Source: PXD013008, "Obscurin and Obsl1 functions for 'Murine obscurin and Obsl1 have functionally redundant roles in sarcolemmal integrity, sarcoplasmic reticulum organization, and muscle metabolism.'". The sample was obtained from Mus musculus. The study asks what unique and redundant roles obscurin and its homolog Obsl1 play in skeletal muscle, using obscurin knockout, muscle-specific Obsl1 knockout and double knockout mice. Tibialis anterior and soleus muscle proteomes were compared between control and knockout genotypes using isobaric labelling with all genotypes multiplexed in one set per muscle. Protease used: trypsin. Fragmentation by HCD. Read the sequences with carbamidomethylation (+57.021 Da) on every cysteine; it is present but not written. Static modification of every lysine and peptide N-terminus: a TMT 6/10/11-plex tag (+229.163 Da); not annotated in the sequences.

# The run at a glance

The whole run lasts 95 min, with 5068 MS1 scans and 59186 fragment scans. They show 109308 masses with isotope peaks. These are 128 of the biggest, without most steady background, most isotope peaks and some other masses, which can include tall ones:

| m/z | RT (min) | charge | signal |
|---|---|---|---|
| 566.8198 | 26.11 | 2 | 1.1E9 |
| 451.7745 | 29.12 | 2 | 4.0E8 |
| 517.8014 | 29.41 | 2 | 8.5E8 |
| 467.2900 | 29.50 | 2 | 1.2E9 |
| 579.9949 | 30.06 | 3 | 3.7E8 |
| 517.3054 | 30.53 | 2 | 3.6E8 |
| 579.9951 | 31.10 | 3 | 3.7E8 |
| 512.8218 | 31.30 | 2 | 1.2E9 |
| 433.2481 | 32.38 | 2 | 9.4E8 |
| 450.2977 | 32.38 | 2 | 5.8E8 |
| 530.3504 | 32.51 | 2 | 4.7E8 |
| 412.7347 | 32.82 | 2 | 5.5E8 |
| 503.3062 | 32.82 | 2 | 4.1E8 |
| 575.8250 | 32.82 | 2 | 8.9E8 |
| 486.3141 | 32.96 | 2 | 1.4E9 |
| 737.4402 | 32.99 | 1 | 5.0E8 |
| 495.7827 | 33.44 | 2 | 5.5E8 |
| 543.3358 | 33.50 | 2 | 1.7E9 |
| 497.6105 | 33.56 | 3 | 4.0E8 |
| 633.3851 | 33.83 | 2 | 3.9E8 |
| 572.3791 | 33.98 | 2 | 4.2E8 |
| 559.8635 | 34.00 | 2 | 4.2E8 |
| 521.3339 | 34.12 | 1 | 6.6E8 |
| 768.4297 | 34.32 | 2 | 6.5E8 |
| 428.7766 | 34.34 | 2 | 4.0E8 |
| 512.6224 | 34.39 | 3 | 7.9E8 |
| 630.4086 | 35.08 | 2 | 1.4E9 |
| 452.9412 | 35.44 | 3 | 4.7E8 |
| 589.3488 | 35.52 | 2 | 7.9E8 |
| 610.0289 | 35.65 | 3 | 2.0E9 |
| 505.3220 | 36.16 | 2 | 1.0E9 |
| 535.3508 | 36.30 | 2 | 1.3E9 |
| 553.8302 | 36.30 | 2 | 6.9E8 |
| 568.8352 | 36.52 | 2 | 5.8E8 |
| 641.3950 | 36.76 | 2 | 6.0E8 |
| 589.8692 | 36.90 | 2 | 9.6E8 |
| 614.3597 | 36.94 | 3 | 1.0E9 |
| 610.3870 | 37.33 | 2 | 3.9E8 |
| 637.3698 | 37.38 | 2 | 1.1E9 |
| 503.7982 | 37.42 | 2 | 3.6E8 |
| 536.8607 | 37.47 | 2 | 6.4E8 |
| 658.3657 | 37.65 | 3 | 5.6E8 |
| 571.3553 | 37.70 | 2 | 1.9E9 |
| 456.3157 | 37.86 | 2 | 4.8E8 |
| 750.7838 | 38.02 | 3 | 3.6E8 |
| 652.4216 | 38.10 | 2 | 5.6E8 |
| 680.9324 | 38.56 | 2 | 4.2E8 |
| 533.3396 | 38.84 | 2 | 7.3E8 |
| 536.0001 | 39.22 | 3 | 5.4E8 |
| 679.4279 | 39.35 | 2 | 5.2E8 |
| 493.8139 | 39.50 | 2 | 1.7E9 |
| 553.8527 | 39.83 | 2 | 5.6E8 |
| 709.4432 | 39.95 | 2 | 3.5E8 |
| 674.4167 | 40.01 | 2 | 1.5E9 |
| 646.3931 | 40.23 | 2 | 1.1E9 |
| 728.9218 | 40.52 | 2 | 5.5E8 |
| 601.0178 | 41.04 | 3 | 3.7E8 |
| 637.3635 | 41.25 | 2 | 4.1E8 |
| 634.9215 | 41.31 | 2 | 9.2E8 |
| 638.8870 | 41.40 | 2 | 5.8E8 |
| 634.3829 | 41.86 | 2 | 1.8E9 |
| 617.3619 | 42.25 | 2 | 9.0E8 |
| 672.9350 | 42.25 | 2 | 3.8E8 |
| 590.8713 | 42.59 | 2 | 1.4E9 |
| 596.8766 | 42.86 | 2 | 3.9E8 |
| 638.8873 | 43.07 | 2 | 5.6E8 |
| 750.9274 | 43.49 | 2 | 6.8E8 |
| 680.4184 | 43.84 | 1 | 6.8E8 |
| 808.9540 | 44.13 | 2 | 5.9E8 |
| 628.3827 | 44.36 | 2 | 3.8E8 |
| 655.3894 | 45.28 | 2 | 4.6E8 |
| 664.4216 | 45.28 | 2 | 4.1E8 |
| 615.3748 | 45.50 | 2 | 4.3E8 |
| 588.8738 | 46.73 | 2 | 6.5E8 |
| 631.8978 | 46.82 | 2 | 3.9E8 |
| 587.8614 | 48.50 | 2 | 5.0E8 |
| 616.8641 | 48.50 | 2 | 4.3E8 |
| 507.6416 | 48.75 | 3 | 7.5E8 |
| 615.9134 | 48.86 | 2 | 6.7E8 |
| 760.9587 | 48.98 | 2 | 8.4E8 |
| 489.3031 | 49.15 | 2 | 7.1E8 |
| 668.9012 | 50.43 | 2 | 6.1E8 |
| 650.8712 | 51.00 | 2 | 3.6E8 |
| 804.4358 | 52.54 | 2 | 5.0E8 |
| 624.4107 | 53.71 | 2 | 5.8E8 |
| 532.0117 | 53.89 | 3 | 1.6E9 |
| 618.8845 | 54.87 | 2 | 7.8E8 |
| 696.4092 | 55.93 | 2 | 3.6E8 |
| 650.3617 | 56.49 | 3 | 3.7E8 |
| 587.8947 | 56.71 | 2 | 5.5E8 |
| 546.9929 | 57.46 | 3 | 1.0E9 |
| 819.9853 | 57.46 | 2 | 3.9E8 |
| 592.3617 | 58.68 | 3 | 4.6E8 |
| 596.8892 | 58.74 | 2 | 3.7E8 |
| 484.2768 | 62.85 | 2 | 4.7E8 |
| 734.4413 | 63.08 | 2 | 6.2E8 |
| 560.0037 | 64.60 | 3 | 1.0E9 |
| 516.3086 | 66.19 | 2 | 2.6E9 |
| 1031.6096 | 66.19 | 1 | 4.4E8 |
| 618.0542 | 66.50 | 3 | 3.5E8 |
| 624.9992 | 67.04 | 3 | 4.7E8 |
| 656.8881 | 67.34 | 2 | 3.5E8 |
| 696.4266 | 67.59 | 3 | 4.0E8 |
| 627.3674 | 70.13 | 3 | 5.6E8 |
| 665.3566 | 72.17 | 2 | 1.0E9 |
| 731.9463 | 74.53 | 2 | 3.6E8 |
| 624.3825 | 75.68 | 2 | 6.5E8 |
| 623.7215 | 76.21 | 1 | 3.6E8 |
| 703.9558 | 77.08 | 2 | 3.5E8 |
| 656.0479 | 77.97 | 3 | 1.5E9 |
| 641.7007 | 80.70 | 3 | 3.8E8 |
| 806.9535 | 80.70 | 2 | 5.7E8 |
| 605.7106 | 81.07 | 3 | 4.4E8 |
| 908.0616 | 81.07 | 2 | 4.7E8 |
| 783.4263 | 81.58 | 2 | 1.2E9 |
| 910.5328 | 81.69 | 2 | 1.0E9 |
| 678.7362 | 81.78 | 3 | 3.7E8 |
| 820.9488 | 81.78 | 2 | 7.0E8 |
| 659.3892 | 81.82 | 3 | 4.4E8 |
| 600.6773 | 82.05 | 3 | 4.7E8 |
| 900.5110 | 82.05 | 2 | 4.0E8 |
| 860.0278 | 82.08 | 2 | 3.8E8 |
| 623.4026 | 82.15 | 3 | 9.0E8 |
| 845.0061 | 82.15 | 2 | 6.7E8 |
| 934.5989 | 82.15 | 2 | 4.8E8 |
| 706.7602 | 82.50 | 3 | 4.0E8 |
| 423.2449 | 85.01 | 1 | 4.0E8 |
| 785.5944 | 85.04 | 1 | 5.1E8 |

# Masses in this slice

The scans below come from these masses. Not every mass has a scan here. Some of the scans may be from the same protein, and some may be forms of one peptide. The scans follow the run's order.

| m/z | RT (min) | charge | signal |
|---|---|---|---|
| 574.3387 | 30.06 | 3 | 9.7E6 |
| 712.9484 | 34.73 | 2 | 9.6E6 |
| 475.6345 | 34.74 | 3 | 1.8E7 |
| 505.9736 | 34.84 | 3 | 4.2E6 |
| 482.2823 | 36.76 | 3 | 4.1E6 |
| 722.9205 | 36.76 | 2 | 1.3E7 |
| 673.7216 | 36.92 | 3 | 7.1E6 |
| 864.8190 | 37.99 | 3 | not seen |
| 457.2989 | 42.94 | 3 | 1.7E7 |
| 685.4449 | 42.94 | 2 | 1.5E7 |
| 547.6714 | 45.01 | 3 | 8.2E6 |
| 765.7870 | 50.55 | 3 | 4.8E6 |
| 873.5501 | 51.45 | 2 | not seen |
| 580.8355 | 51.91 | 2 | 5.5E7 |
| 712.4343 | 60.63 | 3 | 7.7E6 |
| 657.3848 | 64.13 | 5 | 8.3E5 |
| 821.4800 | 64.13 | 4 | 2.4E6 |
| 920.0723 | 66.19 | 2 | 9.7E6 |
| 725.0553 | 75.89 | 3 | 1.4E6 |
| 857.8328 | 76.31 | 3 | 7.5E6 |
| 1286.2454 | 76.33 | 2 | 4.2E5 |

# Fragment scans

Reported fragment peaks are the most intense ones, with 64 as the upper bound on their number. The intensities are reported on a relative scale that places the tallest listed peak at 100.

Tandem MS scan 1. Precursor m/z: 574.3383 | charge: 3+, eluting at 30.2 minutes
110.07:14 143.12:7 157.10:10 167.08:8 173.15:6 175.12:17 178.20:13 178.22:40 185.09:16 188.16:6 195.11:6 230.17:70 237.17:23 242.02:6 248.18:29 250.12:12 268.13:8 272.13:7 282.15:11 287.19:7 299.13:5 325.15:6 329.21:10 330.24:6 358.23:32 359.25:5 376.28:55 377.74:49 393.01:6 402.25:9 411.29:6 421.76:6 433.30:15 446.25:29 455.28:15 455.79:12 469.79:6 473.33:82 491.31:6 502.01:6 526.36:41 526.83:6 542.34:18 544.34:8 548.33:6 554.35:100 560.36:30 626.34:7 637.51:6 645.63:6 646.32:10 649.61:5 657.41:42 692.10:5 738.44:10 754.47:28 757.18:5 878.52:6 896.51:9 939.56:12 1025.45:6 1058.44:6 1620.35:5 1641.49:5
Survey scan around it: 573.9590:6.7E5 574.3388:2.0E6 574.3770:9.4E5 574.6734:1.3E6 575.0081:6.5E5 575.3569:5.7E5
Possible identities:
#1 GAPVPSTGAPPSPK [99%]
From: Nascent polypeptide-associated complex subunit alpha, muscle-specific form (Naca, P70670)
Peak annotations:
554.35: b4
473.33: y2
230.17: tag ion
376.28: y1
377.74: y5^2+
657.41: y4
526.36: a4
358.23: b2
560.36: y3
754.47: y5
237.17: y2^2+
185.09: internal PS
455.28: b3
282.15: internal PPS
329.21: y4^2+
157.10: internal PS-CO
738.44: b6
896.51: b8
167.08: internal PS-H2O
287.19: b1
195.11: internal PP
330.24: a2
359.25: y1-NH3

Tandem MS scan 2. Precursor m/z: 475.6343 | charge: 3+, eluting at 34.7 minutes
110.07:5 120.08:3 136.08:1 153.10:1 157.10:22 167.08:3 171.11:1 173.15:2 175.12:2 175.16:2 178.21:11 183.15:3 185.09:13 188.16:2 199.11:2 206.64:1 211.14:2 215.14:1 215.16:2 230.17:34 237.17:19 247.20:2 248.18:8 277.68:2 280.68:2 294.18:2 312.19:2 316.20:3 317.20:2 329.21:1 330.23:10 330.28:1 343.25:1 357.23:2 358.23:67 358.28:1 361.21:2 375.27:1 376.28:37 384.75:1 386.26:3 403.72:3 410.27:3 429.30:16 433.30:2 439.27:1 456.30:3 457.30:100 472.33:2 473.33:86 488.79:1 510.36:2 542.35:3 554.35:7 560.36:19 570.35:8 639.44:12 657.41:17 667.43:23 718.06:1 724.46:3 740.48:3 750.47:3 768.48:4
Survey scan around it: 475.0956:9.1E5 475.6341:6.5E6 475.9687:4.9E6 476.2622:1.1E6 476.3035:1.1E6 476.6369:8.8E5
Possible identities:
#1 QVPLTPSPK [99%]
From: Nascent polypeptide-associated complex subunit alpha, muscle-specific form (Naca, P70670)
Peak annotations:
457.30: b2
473.33: y2
358.23: b1
376.28: y1
230.17: tag ion
667.43: b4
157.10: internal PS-CO
560.36: y3
237.17: y2^2+
657.41: y4
429.30: a2
185.09: internal PS
639.44: a4
330.23: a1
554.35: b3
768.48: b5
750.47: b5-H2O
456.30: y2-NH3
167.08: internal PS-H2O
740.48: a5
183.15: internal PL-CO
542.35: y3-H2O
312.19: internal PLT
294.18: internal PLT-H2O
199.11: internal TP
211.14: internal PL
280.68: y3^2+
215.14: internal LT
171.11: internal TP-CO
329.21: y4^2+

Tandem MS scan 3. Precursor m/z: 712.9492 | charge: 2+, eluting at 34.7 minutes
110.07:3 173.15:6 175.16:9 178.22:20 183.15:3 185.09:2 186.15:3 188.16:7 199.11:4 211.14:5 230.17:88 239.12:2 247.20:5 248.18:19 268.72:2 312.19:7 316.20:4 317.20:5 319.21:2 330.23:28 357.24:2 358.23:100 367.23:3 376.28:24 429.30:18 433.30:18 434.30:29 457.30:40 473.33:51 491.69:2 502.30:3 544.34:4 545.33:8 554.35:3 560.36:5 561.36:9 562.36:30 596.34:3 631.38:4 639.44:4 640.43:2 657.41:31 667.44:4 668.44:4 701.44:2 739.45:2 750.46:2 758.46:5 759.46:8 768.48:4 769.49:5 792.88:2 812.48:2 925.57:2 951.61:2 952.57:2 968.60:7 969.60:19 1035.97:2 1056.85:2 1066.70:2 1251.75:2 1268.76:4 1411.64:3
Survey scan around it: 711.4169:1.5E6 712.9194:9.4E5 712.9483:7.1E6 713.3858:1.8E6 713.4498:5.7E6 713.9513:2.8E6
The same neutral mass as scan 2, at another charge and at about the same time. Recurring here: scan 2's b2, b3, b4, b5, y1, y2, y3 and y4.
Possible identities:
#1 QVPLTPSPK [99%]
From: Nascent polypeptide-associated complex subunit alpha, muscle-specific form (Naca, P70670)
Peak annotations:
358.23: b1
230.17: tag ion
473.33: y2
457.30: b2
657.41: y4
330.23: a1
376.28: y1
429.30: a2
312.19: internal PLT
968.60: y7
211.14: internal PL
758.46: y5
560.36: y3
639.44: a4
768.48: b5
667.44: b4
199.11: internal TP
183.15: internal PL-CO
554.35: b3
952.57: b7
750.46: b5-H2O
185.09: internal PS

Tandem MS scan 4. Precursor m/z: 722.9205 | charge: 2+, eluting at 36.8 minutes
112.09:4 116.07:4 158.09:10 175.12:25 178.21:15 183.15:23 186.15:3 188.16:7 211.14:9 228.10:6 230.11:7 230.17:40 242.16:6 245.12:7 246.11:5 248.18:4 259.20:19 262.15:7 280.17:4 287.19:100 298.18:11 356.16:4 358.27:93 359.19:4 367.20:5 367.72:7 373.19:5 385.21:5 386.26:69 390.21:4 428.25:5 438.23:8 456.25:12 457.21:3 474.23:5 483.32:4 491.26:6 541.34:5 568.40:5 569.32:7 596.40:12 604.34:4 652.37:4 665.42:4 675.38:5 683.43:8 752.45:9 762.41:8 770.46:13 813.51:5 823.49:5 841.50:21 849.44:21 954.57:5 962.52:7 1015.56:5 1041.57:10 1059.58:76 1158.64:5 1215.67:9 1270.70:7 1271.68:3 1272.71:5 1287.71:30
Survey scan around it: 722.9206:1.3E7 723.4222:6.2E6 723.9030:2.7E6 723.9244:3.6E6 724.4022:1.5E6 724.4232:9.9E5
Possible identities:
#1 GVPISSALTQSR [99%]
From: Nascent polypeptide-associated complex subunit alpha, muscle-specific form (Naca, P70670)
Peak annotations:
287.19: b1
358.27: a2
1059.58: y10
386.26: b2
230.17: tag ion
175.12: y1
183.15: internal PI-CO
849.44: y8
841.50: b7
259.20: a1
770.46: b6
456.25: internal PISSA
596.40: b4
298.18: internal PIS
1041.57: y10-H2O
158.09: y1-NH3
752.45: b6-H2O
211.14: internal PI
683.43: b5
762.41: y7
230.11: internal TQ
245.12: y2-NH3
262.15: y2
962.52: y9
491.26: y4
228.10: internal SSA-H2O
813.51: a7
675.38: y6
1158.64: y11
246.11: internal SSA
474.23: y4-NH3
385.21: internal PISS
373.19: y3-NH3
568.40: a4
823.49: b7-H2O
604.34: y5
280.17: internal PIS-H2O
665.42: b5-H2O
483.32: b3
359.19: internal ISSA
390.21: y3
112.09: imm. R-NH3

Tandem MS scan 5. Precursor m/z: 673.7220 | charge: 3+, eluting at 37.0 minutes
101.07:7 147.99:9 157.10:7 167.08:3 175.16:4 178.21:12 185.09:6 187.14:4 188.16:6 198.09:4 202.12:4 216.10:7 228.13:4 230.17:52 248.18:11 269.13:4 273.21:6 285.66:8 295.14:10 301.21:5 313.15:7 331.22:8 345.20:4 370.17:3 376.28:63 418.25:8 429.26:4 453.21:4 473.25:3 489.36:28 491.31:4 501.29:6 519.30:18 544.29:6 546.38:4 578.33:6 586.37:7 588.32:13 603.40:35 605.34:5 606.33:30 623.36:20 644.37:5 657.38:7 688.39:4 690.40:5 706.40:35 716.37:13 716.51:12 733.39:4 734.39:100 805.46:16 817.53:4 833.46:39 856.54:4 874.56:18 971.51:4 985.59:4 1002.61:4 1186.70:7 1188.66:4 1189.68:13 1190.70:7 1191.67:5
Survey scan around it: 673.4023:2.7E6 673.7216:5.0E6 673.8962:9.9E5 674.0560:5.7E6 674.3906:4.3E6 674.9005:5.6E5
Possible identities:
#1 TSTSQVPSQGTLNLK [99%]
From: Nascent polypeptide-associated complex subunit alpha, muscle-specific form (Naca, P70670)
Peak annotations:
734.39: b5
376.28: y1
230.17: tag ion
833.46: b6
706.40: a5
603.40: y3
606.33: b4
489.36: y2
519.30: b3
874.56: y6
805.46: a6
588.32: b4-H2O
295.14: internal PSQ-H2O
418.25: b2
331.22: b1
101.07: imm. Q
157.10: internal PS-CO
313.15: internal PSQ
216.10: internal SQ
586.37: y3-NH3
1186.70: y9
578.33: a4
185.09: internal PS
501.29: b3-H2O
198.09: internal SQ-H2O
1002.61: y7
856.54: y6-H2O
429.26: y6-NH3^2+
985.59: y7-NH3
817.53: y5
228.13: internal QV
491.31: a3
167.08: internal PS-H2O
370.17: internal PSQG

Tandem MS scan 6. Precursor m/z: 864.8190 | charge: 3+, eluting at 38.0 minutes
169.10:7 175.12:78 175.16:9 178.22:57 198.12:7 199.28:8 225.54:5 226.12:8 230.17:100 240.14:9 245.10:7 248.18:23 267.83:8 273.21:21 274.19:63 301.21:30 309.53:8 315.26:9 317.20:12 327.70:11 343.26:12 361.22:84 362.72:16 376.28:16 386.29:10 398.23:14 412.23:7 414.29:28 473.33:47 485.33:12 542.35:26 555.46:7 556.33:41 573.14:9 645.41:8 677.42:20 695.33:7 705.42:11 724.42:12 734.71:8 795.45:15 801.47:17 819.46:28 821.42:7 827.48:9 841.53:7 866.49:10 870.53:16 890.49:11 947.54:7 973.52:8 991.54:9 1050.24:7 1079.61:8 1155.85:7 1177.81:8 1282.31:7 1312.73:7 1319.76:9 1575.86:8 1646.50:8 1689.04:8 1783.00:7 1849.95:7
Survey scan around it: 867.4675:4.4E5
Possible identities:
#1 SPAAPAAASASLSPATAAPQTAPK [90%]
From: Nascent polypeptide-associated complex subunit alpha, muscle-specific form (Naca, P70670)
Peak annotations:
230.17: tag ion
473.33: y2
556.33: b4
376.28: y1
870.53: y6
795.45: b7
317.20: b1
724.42: b6
890.49: y17-H2O^2+
866.49: b8
645.41: y4

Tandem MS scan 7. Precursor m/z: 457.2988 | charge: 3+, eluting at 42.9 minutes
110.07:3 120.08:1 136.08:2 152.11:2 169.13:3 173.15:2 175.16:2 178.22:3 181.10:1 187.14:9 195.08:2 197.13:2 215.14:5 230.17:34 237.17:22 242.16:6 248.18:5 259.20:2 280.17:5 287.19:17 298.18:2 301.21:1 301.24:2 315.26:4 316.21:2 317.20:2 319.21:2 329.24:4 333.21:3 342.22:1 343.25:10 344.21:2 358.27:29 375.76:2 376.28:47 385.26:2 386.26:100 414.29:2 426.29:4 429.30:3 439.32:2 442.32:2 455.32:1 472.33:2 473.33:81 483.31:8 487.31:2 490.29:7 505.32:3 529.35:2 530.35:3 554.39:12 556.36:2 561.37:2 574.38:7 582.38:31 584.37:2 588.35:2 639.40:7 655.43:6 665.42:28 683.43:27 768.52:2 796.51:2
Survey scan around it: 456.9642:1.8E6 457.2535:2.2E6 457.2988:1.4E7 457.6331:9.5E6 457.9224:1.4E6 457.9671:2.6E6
Possible identities:
#1 GVPVTLTPK [99%]
From: Nascent polypeptide-associated complex subunit alpha, muscle-specific form (Naca, P70670)
Peak annotations:
386.26: b2
473.33: y2
376.28: y1
230.17: tag ion
582.38: b4
358.27: a2
665.42: b5-H2O
683.43: b5
237.17: y2^2+
287.19: b1
554.39: a4
187.14: internal TL-CO
483.31: b3
574.38: y3
655.43: a5
215.14: internal TL
280.17: internal PVT-H2O
169.13: internal VP-CO
556.36: y3-H2O
298.18: internal PVT
796.51: b6
197.13: internal VP
768.52: a6
259.20: a1
455.32: a3

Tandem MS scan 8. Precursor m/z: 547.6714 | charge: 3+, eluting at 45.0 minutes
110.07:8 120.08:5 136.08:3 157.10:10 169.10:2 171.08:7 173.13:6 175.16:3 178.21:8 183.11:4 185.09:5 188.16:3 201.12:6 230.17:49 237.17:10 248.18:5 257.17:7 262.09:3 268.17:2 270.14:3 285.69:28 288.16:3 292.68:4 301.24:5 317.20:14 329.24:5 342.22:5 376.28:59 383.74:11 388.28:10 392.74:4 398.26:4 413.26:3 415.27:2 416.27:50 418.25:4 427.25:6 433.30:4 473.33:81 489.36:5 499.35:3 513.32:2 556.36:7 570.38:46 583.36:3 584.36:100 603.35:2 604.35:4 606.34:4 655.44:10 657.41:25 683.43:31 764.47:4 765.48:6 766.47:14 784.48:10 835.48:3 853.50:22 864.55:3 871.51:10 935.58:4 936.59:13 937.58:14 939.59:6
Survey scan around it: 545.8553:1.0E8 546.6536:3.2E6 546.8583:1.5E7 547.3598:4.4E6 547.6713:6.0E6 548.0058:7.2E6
Possible identities:
#1 SVPAVTSLSPPK [99%]
From: Nascent polypeptide-associated complex subunit alpha, muscle-specific form (Naca, P70670)
Peak annotations:
584.36: b4
473.33: y2
376.28: y1
416.27: b2
230.17: tag ion
570.38: y3
683.43: b5
285.69: y3^2+
657.41: y4
853.50: b7-H2O
766.47: b6-H2O
317.20: b1
388.28: a2
871.51: b7
157.10: internal SP-CO
784.48: b6
237.17: y2^2+
655.44: a5
556.36: a4
201.12: internal VT
173.13: internal VT-CO
185.09: internal SP
183.11: internal VT-H2O
398.26: b2-H2O
288.16: internal VTS
270.14: internal VTS-H2O
513.32: b3
169.10: internal PA
268.17: internal VPA

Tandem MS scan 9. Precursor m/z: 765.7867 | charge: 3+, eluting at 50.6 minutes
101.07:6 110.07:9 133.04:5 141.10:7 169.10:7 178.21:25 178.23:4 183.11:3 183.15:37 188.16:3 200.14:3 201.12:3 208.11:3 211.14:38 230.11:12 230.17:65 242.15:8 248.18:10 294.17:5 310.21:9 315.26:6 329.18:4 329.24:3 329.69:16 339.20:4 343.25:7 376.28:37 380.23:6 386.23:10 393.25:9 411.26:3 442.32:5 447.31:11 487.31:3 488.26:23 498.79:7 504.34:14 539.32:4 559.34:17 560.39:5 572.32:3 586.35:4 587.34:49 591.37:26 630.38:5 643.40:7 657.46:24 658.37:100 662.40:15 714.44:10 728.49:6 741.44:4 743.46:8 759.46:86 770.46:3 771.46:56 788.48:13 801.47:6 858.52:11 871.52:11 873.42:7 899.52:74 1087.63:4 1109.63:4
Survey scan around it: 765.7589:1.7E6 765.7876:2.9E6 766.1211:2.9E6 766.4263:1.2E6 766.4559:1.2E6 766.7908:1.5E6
Possible identities:
#1 GSNVALQPLVTQVPASQK [99%]
From: Nascent polypeptide-associated complex subunit alpha, muscle-specific form (Naca, P70670)
Peak annotations:
658.37: b5
759.46: y5
899.52: b7
230.17: tag ion
771.46: b6
587.34: b4
211.14: internal PL
376.28: y1
183.15: internal PL-CO
591.37: y3
488.26: b3
559.34: a4
662.40: y4
504.34: y2
230.11: internal TQ
871.52: a7
858.52: y6
310.21: internal PLV
743.46: a6
242.15: internal LQ
169.10: internal PA
141.10: internal PA-CO
101.07: imm. Q
380.23: y5^2+
630.38: a5
329.18: internal VTQ
1087.63: y8
741.44: y5-H2O
339.20: internal LQP
183.11: internal VT-H2O
411.26: internal PLVT
487.31: y2-NH3
201.12: internal VT

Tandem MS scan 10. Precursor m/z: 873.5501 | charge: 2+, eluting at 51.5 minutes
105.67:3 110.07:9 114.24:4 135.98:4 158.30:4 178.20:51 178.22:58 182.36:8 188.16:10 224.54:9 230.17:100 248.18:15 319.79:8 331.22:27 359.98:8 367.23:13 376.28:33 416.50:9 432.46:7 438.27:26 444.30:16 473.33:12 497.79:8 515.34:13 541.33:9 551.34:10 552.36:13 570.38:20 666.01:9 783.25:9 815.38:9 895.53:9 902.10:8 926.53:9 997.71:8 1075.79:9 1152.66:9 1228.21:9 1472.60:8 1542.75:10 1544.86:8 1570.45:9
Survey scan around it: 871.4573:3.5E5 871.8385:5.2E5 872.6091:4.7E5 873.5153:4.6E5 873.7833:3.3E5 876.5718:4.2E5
Possible identities:
#1 TLAPSPVAPLPPK [99%]
From: Nascent polypeptide-associated complex subunit alpha, muscle-specific form (Naca, P70670)
Peak annotations:
230.17: tag ion
376.28: y1
331.22: b1
570.38: y3
444.30: b2
515.34: b3
473.33: y2
895.53: b7

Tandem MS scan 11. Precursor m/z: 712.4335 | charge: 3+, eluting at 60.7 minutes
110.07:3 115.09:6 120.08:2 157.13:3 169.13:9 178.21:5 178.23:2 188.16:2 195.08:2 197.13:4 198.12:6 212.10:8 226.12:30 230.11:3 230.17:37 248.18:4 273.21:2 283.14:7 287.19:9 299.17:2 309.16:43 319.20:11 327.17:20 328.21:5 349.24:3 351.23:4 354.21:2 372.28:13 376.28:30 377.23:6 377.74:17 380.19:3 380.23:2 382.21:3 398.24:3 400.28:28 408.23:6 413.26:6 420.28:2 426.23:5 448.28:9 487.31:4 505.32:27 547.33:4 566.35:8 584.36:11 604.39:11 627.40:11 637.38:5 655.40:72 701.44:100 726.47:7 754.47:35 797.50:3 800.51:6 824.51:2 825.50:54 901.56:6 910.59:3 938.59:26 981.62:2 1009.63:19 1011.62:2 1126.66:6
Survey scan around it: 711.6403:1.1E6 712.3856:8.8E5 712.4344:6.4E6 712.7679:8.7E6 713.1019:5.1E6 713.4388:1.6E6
Possible identities:
#1 GLPSAVALAPQTVPVEK [99%]
From: Nascent polypeptide-associated complex subunit alpha, muscle-specific form (Naca, P70670)
Peak annotations:
701.44: y4
655.40: b5
825.50: b7
309.16: internal PQT-H2O
230.17: tag ion
754.47: b6
376.28: y1
226.12: internal PQ
400.28: b2
505.32: y2
938.59: b8
327.17: internal PQT
1009.63: b9
372.28: a2
584.36: b4
604.39: y3
627.40: a5
169.13: internal VP-CO
287.19: b1
566.35: b4-H2O
212.10: internal QT-H2O
726.47: a6
800.51: y5
198.12: internal PQ-CO
1126.66: y8
901.56: y6
426.23: internal PQTV
197.13: internal VP
351.23: y4^2+
487.31: y2-H2O
230.11: internal QT
910.59: a8
797.50: a7
981.62: a9

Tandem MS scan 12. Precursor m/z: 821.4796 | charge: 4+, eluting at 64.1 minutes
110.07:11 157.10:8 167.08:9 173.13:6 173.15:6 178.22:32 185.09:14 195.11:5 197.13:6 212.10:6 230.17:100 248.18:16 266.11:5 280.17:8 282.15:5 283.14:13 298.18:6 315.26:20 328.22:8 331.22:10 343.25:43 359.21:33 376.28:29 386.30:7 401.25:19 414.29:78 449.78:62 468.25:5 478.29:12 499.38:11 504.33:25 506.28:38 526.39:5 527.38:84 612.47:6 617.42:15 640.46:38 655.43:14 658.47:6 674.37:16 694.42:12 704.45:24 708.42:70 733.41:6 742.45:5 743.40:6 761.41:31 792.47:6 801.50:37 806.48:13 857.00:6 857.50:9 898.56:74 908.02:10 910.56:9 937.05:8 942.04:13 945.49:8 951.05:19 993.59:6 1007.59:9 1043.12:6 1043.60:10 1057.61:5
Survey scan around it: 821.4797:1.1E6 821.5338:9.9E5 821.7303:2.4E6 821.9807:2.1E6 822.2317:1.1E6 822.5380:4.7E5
Possible identities:
#1 EFPASPSIKPVTTSLAQTAPPSLQK [99%]
From: Nascent polypeptide-associated complex subunit alpha, muscle-specific form (Naca, P70670)
Peak annotations:
230.17: tag ion
898.56: y6
708.42: b9^2+
449.78: y6^2+
506.28: b2
801.50: y5
359.21: b1
761.41: b5
376.28: y1
504.33: y2
704.45: y4
401.25: y5^2+
951.05: b14^2+
674.37: b4
617.42: y3
655.43: internal PSIK
185.09: internal SP
806.48: b11^2+
942.04: b14-H2O^2+
478.29: a2
331.22: a1
167.08: internal SP-H2O
857.50: b12^2+ iso1
1007.59: b15^2+
945.49: b7
157.10: internal SP-CO
280.17: internal PSI-H2O
733.41: a5
298.18: internal PSI
857.00: b12^2+
197.13: internal PV
282.15: internal PPS
742.45: y17^3+
195.11: internal PP

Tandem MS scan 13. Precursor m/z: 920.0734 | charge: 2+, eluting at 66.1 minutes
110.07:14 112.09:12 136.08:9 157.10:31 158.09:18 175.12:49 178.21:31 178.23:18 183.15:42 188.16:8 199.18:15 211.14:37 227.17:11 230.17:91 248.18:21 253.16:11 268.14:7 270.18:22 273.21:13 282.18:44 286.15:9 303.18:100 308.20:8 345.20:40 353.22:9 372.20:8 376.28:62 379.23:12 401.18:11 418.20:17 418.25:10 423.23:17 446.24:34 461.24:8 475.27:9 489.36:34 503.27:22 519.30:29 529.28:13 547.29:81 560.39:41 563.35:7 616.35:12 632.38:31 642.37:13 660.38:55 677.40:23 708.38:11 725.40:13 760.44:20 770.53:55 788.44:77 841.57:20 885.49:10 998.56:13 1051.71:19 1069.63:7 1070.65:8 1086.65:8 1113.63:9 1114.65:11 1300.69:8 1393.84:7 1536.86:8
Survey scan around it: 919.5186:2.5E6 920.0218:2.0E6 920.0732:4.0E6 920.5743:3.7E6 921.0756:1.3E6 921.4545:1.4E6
Possible identities:
#1 DTTLQPLAPIALK [99%]
From: Nascent polypeptide-associated complex subunit alpha, muscle-specific form (Naca, P70670)
Peak annotations:
230.17: tag ion
547.29: b3
788.44: b5
376.28: y1
770.53: y5
660.38: b4
282.18: internal PLA
560.39: y3
345.20: b1
446.24: b2
489.36: y2
632.38: a4
519.30: a3
760.44: a5
841.57: y6
1051.71: y8
642.37: b4-H2O
529.28: b3-H2O
379.23: internal PLAP
885.49: b6
418.25: a2
353.22: internal APIA

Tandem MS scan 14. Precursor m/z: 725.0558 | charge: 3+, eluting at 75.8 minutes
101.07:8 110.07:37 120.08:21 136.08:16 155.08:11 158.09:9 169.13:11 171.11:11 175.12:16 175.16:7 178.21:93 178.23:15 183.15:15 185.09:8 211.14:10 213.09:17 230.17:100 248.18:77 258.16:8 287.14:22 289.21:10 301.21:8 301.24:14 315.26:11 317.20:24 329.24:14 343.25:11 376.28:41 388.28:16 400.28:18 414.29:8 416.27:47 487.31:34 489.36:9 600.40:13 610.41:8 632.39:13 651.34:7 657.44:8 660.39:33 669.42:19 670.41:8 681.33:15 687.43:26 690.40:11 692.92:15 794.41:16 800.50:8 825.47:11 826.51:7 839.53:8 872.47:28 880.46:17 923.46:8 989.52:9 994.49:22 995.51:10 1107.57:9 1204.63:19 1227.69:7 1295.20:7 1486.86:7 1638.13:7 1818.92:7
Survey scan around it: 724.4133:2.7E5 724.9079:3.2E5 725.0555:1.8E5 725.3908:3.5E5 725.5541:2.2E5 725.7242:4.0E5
Possible identities:
#1 SVPFPDPPLAEISFSNAR [99%]
From: Nascent polypeptide-associated complex subunit alpha, muscle-specific form (Naca, P70670)
Peak annotations:
230.17: tag ion
416.27: b2
660.39: b4
872.47: b6
317.20: b1
994.49: y9
120.08: imm. F
1204.63: y11
388.28: a2
175.12: y1
794.41: y7
681.33: y6
632.39: a4
289.21: a1
1107.57: y10
158.09: y1-NH3
923.46: y8
651.34: y12^2+

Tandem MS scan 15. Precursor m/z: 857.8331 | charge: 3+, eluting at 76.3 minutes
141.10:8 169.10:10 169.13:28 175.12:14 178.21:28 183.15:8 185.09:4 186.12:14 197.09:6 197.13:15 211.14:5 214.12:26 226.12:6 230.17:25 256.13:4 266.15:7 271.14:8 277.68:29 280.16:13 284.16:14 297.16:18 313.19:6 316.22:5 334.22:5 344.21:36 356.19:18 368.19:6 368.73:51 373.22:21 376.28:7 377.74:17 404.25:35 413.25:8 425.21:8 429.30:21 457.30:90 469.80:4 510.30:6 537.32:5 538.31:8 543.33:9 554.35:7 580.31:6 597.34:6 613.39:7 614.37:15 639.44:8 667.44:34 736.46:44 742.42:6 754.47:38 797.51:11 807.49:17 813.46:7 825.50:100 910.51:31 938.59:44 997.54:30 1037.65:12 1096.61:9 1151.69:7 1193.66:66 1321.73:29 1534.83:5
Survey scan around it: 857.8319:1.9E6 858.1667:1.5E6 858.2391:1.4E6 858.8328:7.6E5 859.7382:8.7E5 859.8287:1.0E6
Possible identities:
#1 NLPISALVNVGAPVSPAQAGLPTR [99%]
From: Nascent polypeptide-associated complex subunit alpha, muscle-specific form (Naca, P70670)
Peak annotations:
825.50: b6
457.30: b2
1193.66: y12
736.46: b5-H2O
938.59: b7
754.47: b5
344.21: b1
667.44: b4
910.51: y9
997.54: y10
1321.73: y14
169.13: internal PV-CO
214.12: internal VN
230.17: tag ion
373.22: y3
429.30: a2
297.16: internal PAQ
356.19: y3-NH3
807.49: b6-H2O
197.13: internal PV
614.37: y6
186.12: internal VN-CO
284.16: internal PVS
175.12: y1
1037.65: b8
797.51: a6
169.10: internal AP
543.33: y5
1096.61: y11
639.44: a4
271.14: internal NVG
425.21: internal PAQAG
141.10: internal AP-CO
183.15: internal LP-CO
554.35: b3
266.15: internal PVS-H2O
1151.69: b9
813.46: y8
742.42: y7
226.12: internal GAP
368.19: internal PAQA
580.31: internal PVSPAQ
597.34: y12^2+
313.19: internal VNV
316.22: a1
537.32: b3-NH3
1534.83: y16
211.14: internal LP
256.13: internal SPA
185.09: internal SP

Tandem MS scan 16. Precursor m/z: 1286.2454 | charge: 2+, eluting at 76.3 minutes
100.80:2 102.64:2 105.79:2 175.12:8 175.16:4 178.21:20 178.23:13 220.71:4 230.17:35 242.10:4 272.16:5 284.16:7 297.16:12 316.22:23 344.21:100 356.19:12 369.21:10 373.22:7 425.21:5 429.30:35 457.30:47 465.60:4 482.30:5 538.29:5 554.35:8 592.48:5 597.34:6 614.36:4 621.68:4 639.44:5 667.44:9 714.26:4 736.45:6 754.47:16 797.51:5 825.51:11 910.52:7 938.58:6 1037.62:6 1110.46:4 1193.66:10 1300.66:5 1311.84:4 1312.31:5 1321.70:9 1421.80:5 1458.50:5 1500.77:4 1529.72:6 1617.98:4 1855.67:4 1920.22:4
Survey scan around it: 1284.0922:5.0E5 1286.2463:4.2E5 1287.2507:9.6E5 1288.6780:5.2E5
The same neutral mass as scan 15, in a different charge state and at about the same time. Shared peaks include scan 15's b7, y1, y3, y6, y9, y12, y12^2+ and y14.
Possible identities:
#1 NLPISALVNVGAPVSPAQAGLPTR [99%]
From: Nascent polypeptide-associated complex subunit alpha, muscle-specific form (Naca, P70670)
Peak annotations:
344.21: b1
457.30: b2
230.17: tag ion
429.30: a2
316.22: a1
754.47: b5
297.16: internal PAQ
356.19: y3-NH3
825.51: b6
1193.66: y12
369.21: internal PISA
1321.70: y14
667.44: b4
554.35: b3
175.12: y1
910.52: y9
373.22: y3
284.16: internal PVS
736.45: b5-H2O
938.58: b7
597.34: y12^2+
639.44: a4
797.51: a6
272.16: internal ISA
538.29: internal PAQAGL
425.21: internal PAQAG
614.36: y6

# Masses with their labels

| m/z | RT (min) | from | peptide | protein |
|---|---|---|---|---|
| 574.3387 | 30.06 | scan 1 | GAPVPSTGAPPSPK | Naca |
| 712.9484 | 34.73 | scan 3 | QVPLTPSPK | Naca |
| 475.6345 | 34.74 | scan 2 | QVPLTPSPK | Naca |
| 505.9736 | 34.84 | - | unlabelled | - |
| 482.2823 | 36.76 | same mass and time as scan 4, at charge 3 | GVPISSALTQSR | Naca |
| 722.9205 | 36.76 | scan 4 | GVPISSALTQSR | Naca |
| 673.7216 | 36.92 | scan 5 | TSTSQVPSQGTLNLK | Naca |
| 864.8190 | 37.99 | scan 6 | SPAAPAAASASLSPATAAPQTAPK | Naca |
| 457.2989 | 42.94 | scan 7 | GVPVTLTPK | Naca |
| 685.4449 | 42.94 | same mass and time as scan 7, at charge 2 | GVPVTLTPK | Naca |
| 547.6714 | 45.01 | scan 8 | SVPAVTSLSPPK | Naca |
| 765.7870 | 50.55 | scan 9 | GSNVALQPLVTQVPASQK | Naca |
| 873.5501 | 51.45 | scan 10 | TLAPSPVAPLPPK | Naca |
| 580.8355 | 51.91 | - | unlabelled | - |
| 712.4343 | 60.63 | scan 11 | GLPSAVALAPQTVPVEK | Naca |
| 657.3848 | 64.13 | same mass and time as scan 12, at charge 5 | EFPASPSIKPVTTSLAQTAPPSLQK | Naca |
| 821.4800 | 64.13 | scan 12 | EFPASPSIKPVTTSLAQTAPPSLQK | Naca |
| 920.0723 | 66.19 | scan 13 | DTTLQPLAPIALK | Naca |
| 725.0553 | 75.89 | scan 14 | SVPFPDPPLAEISFSNAR | Naca |
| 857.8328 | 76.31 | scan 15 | NLPISALVNVGAPVSPAQAGLPTR | Naca |
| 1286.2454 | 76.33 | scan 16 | NLPISALVNVGAPVSPAQAGLPTR | Naca |

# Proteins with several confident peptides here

- Scans 1, 2, 3, 4, 5, 6, 7, 8, 9, 10, 11, 12, 13, 14, 15 and 16: 14 peptides of Nascent polypeptide-associated complex subunit alpha, muscle-specific form (Naca, P70670). These scans cover residues 179-193, 236-247, 377-394, 480-503, 505-517, 647-664, 754-767, 843-854, 1265-1273, 1472-1480, 1600-1624, 1647-1670, 1831-1847 and 1910-1922 of its 2187 residues.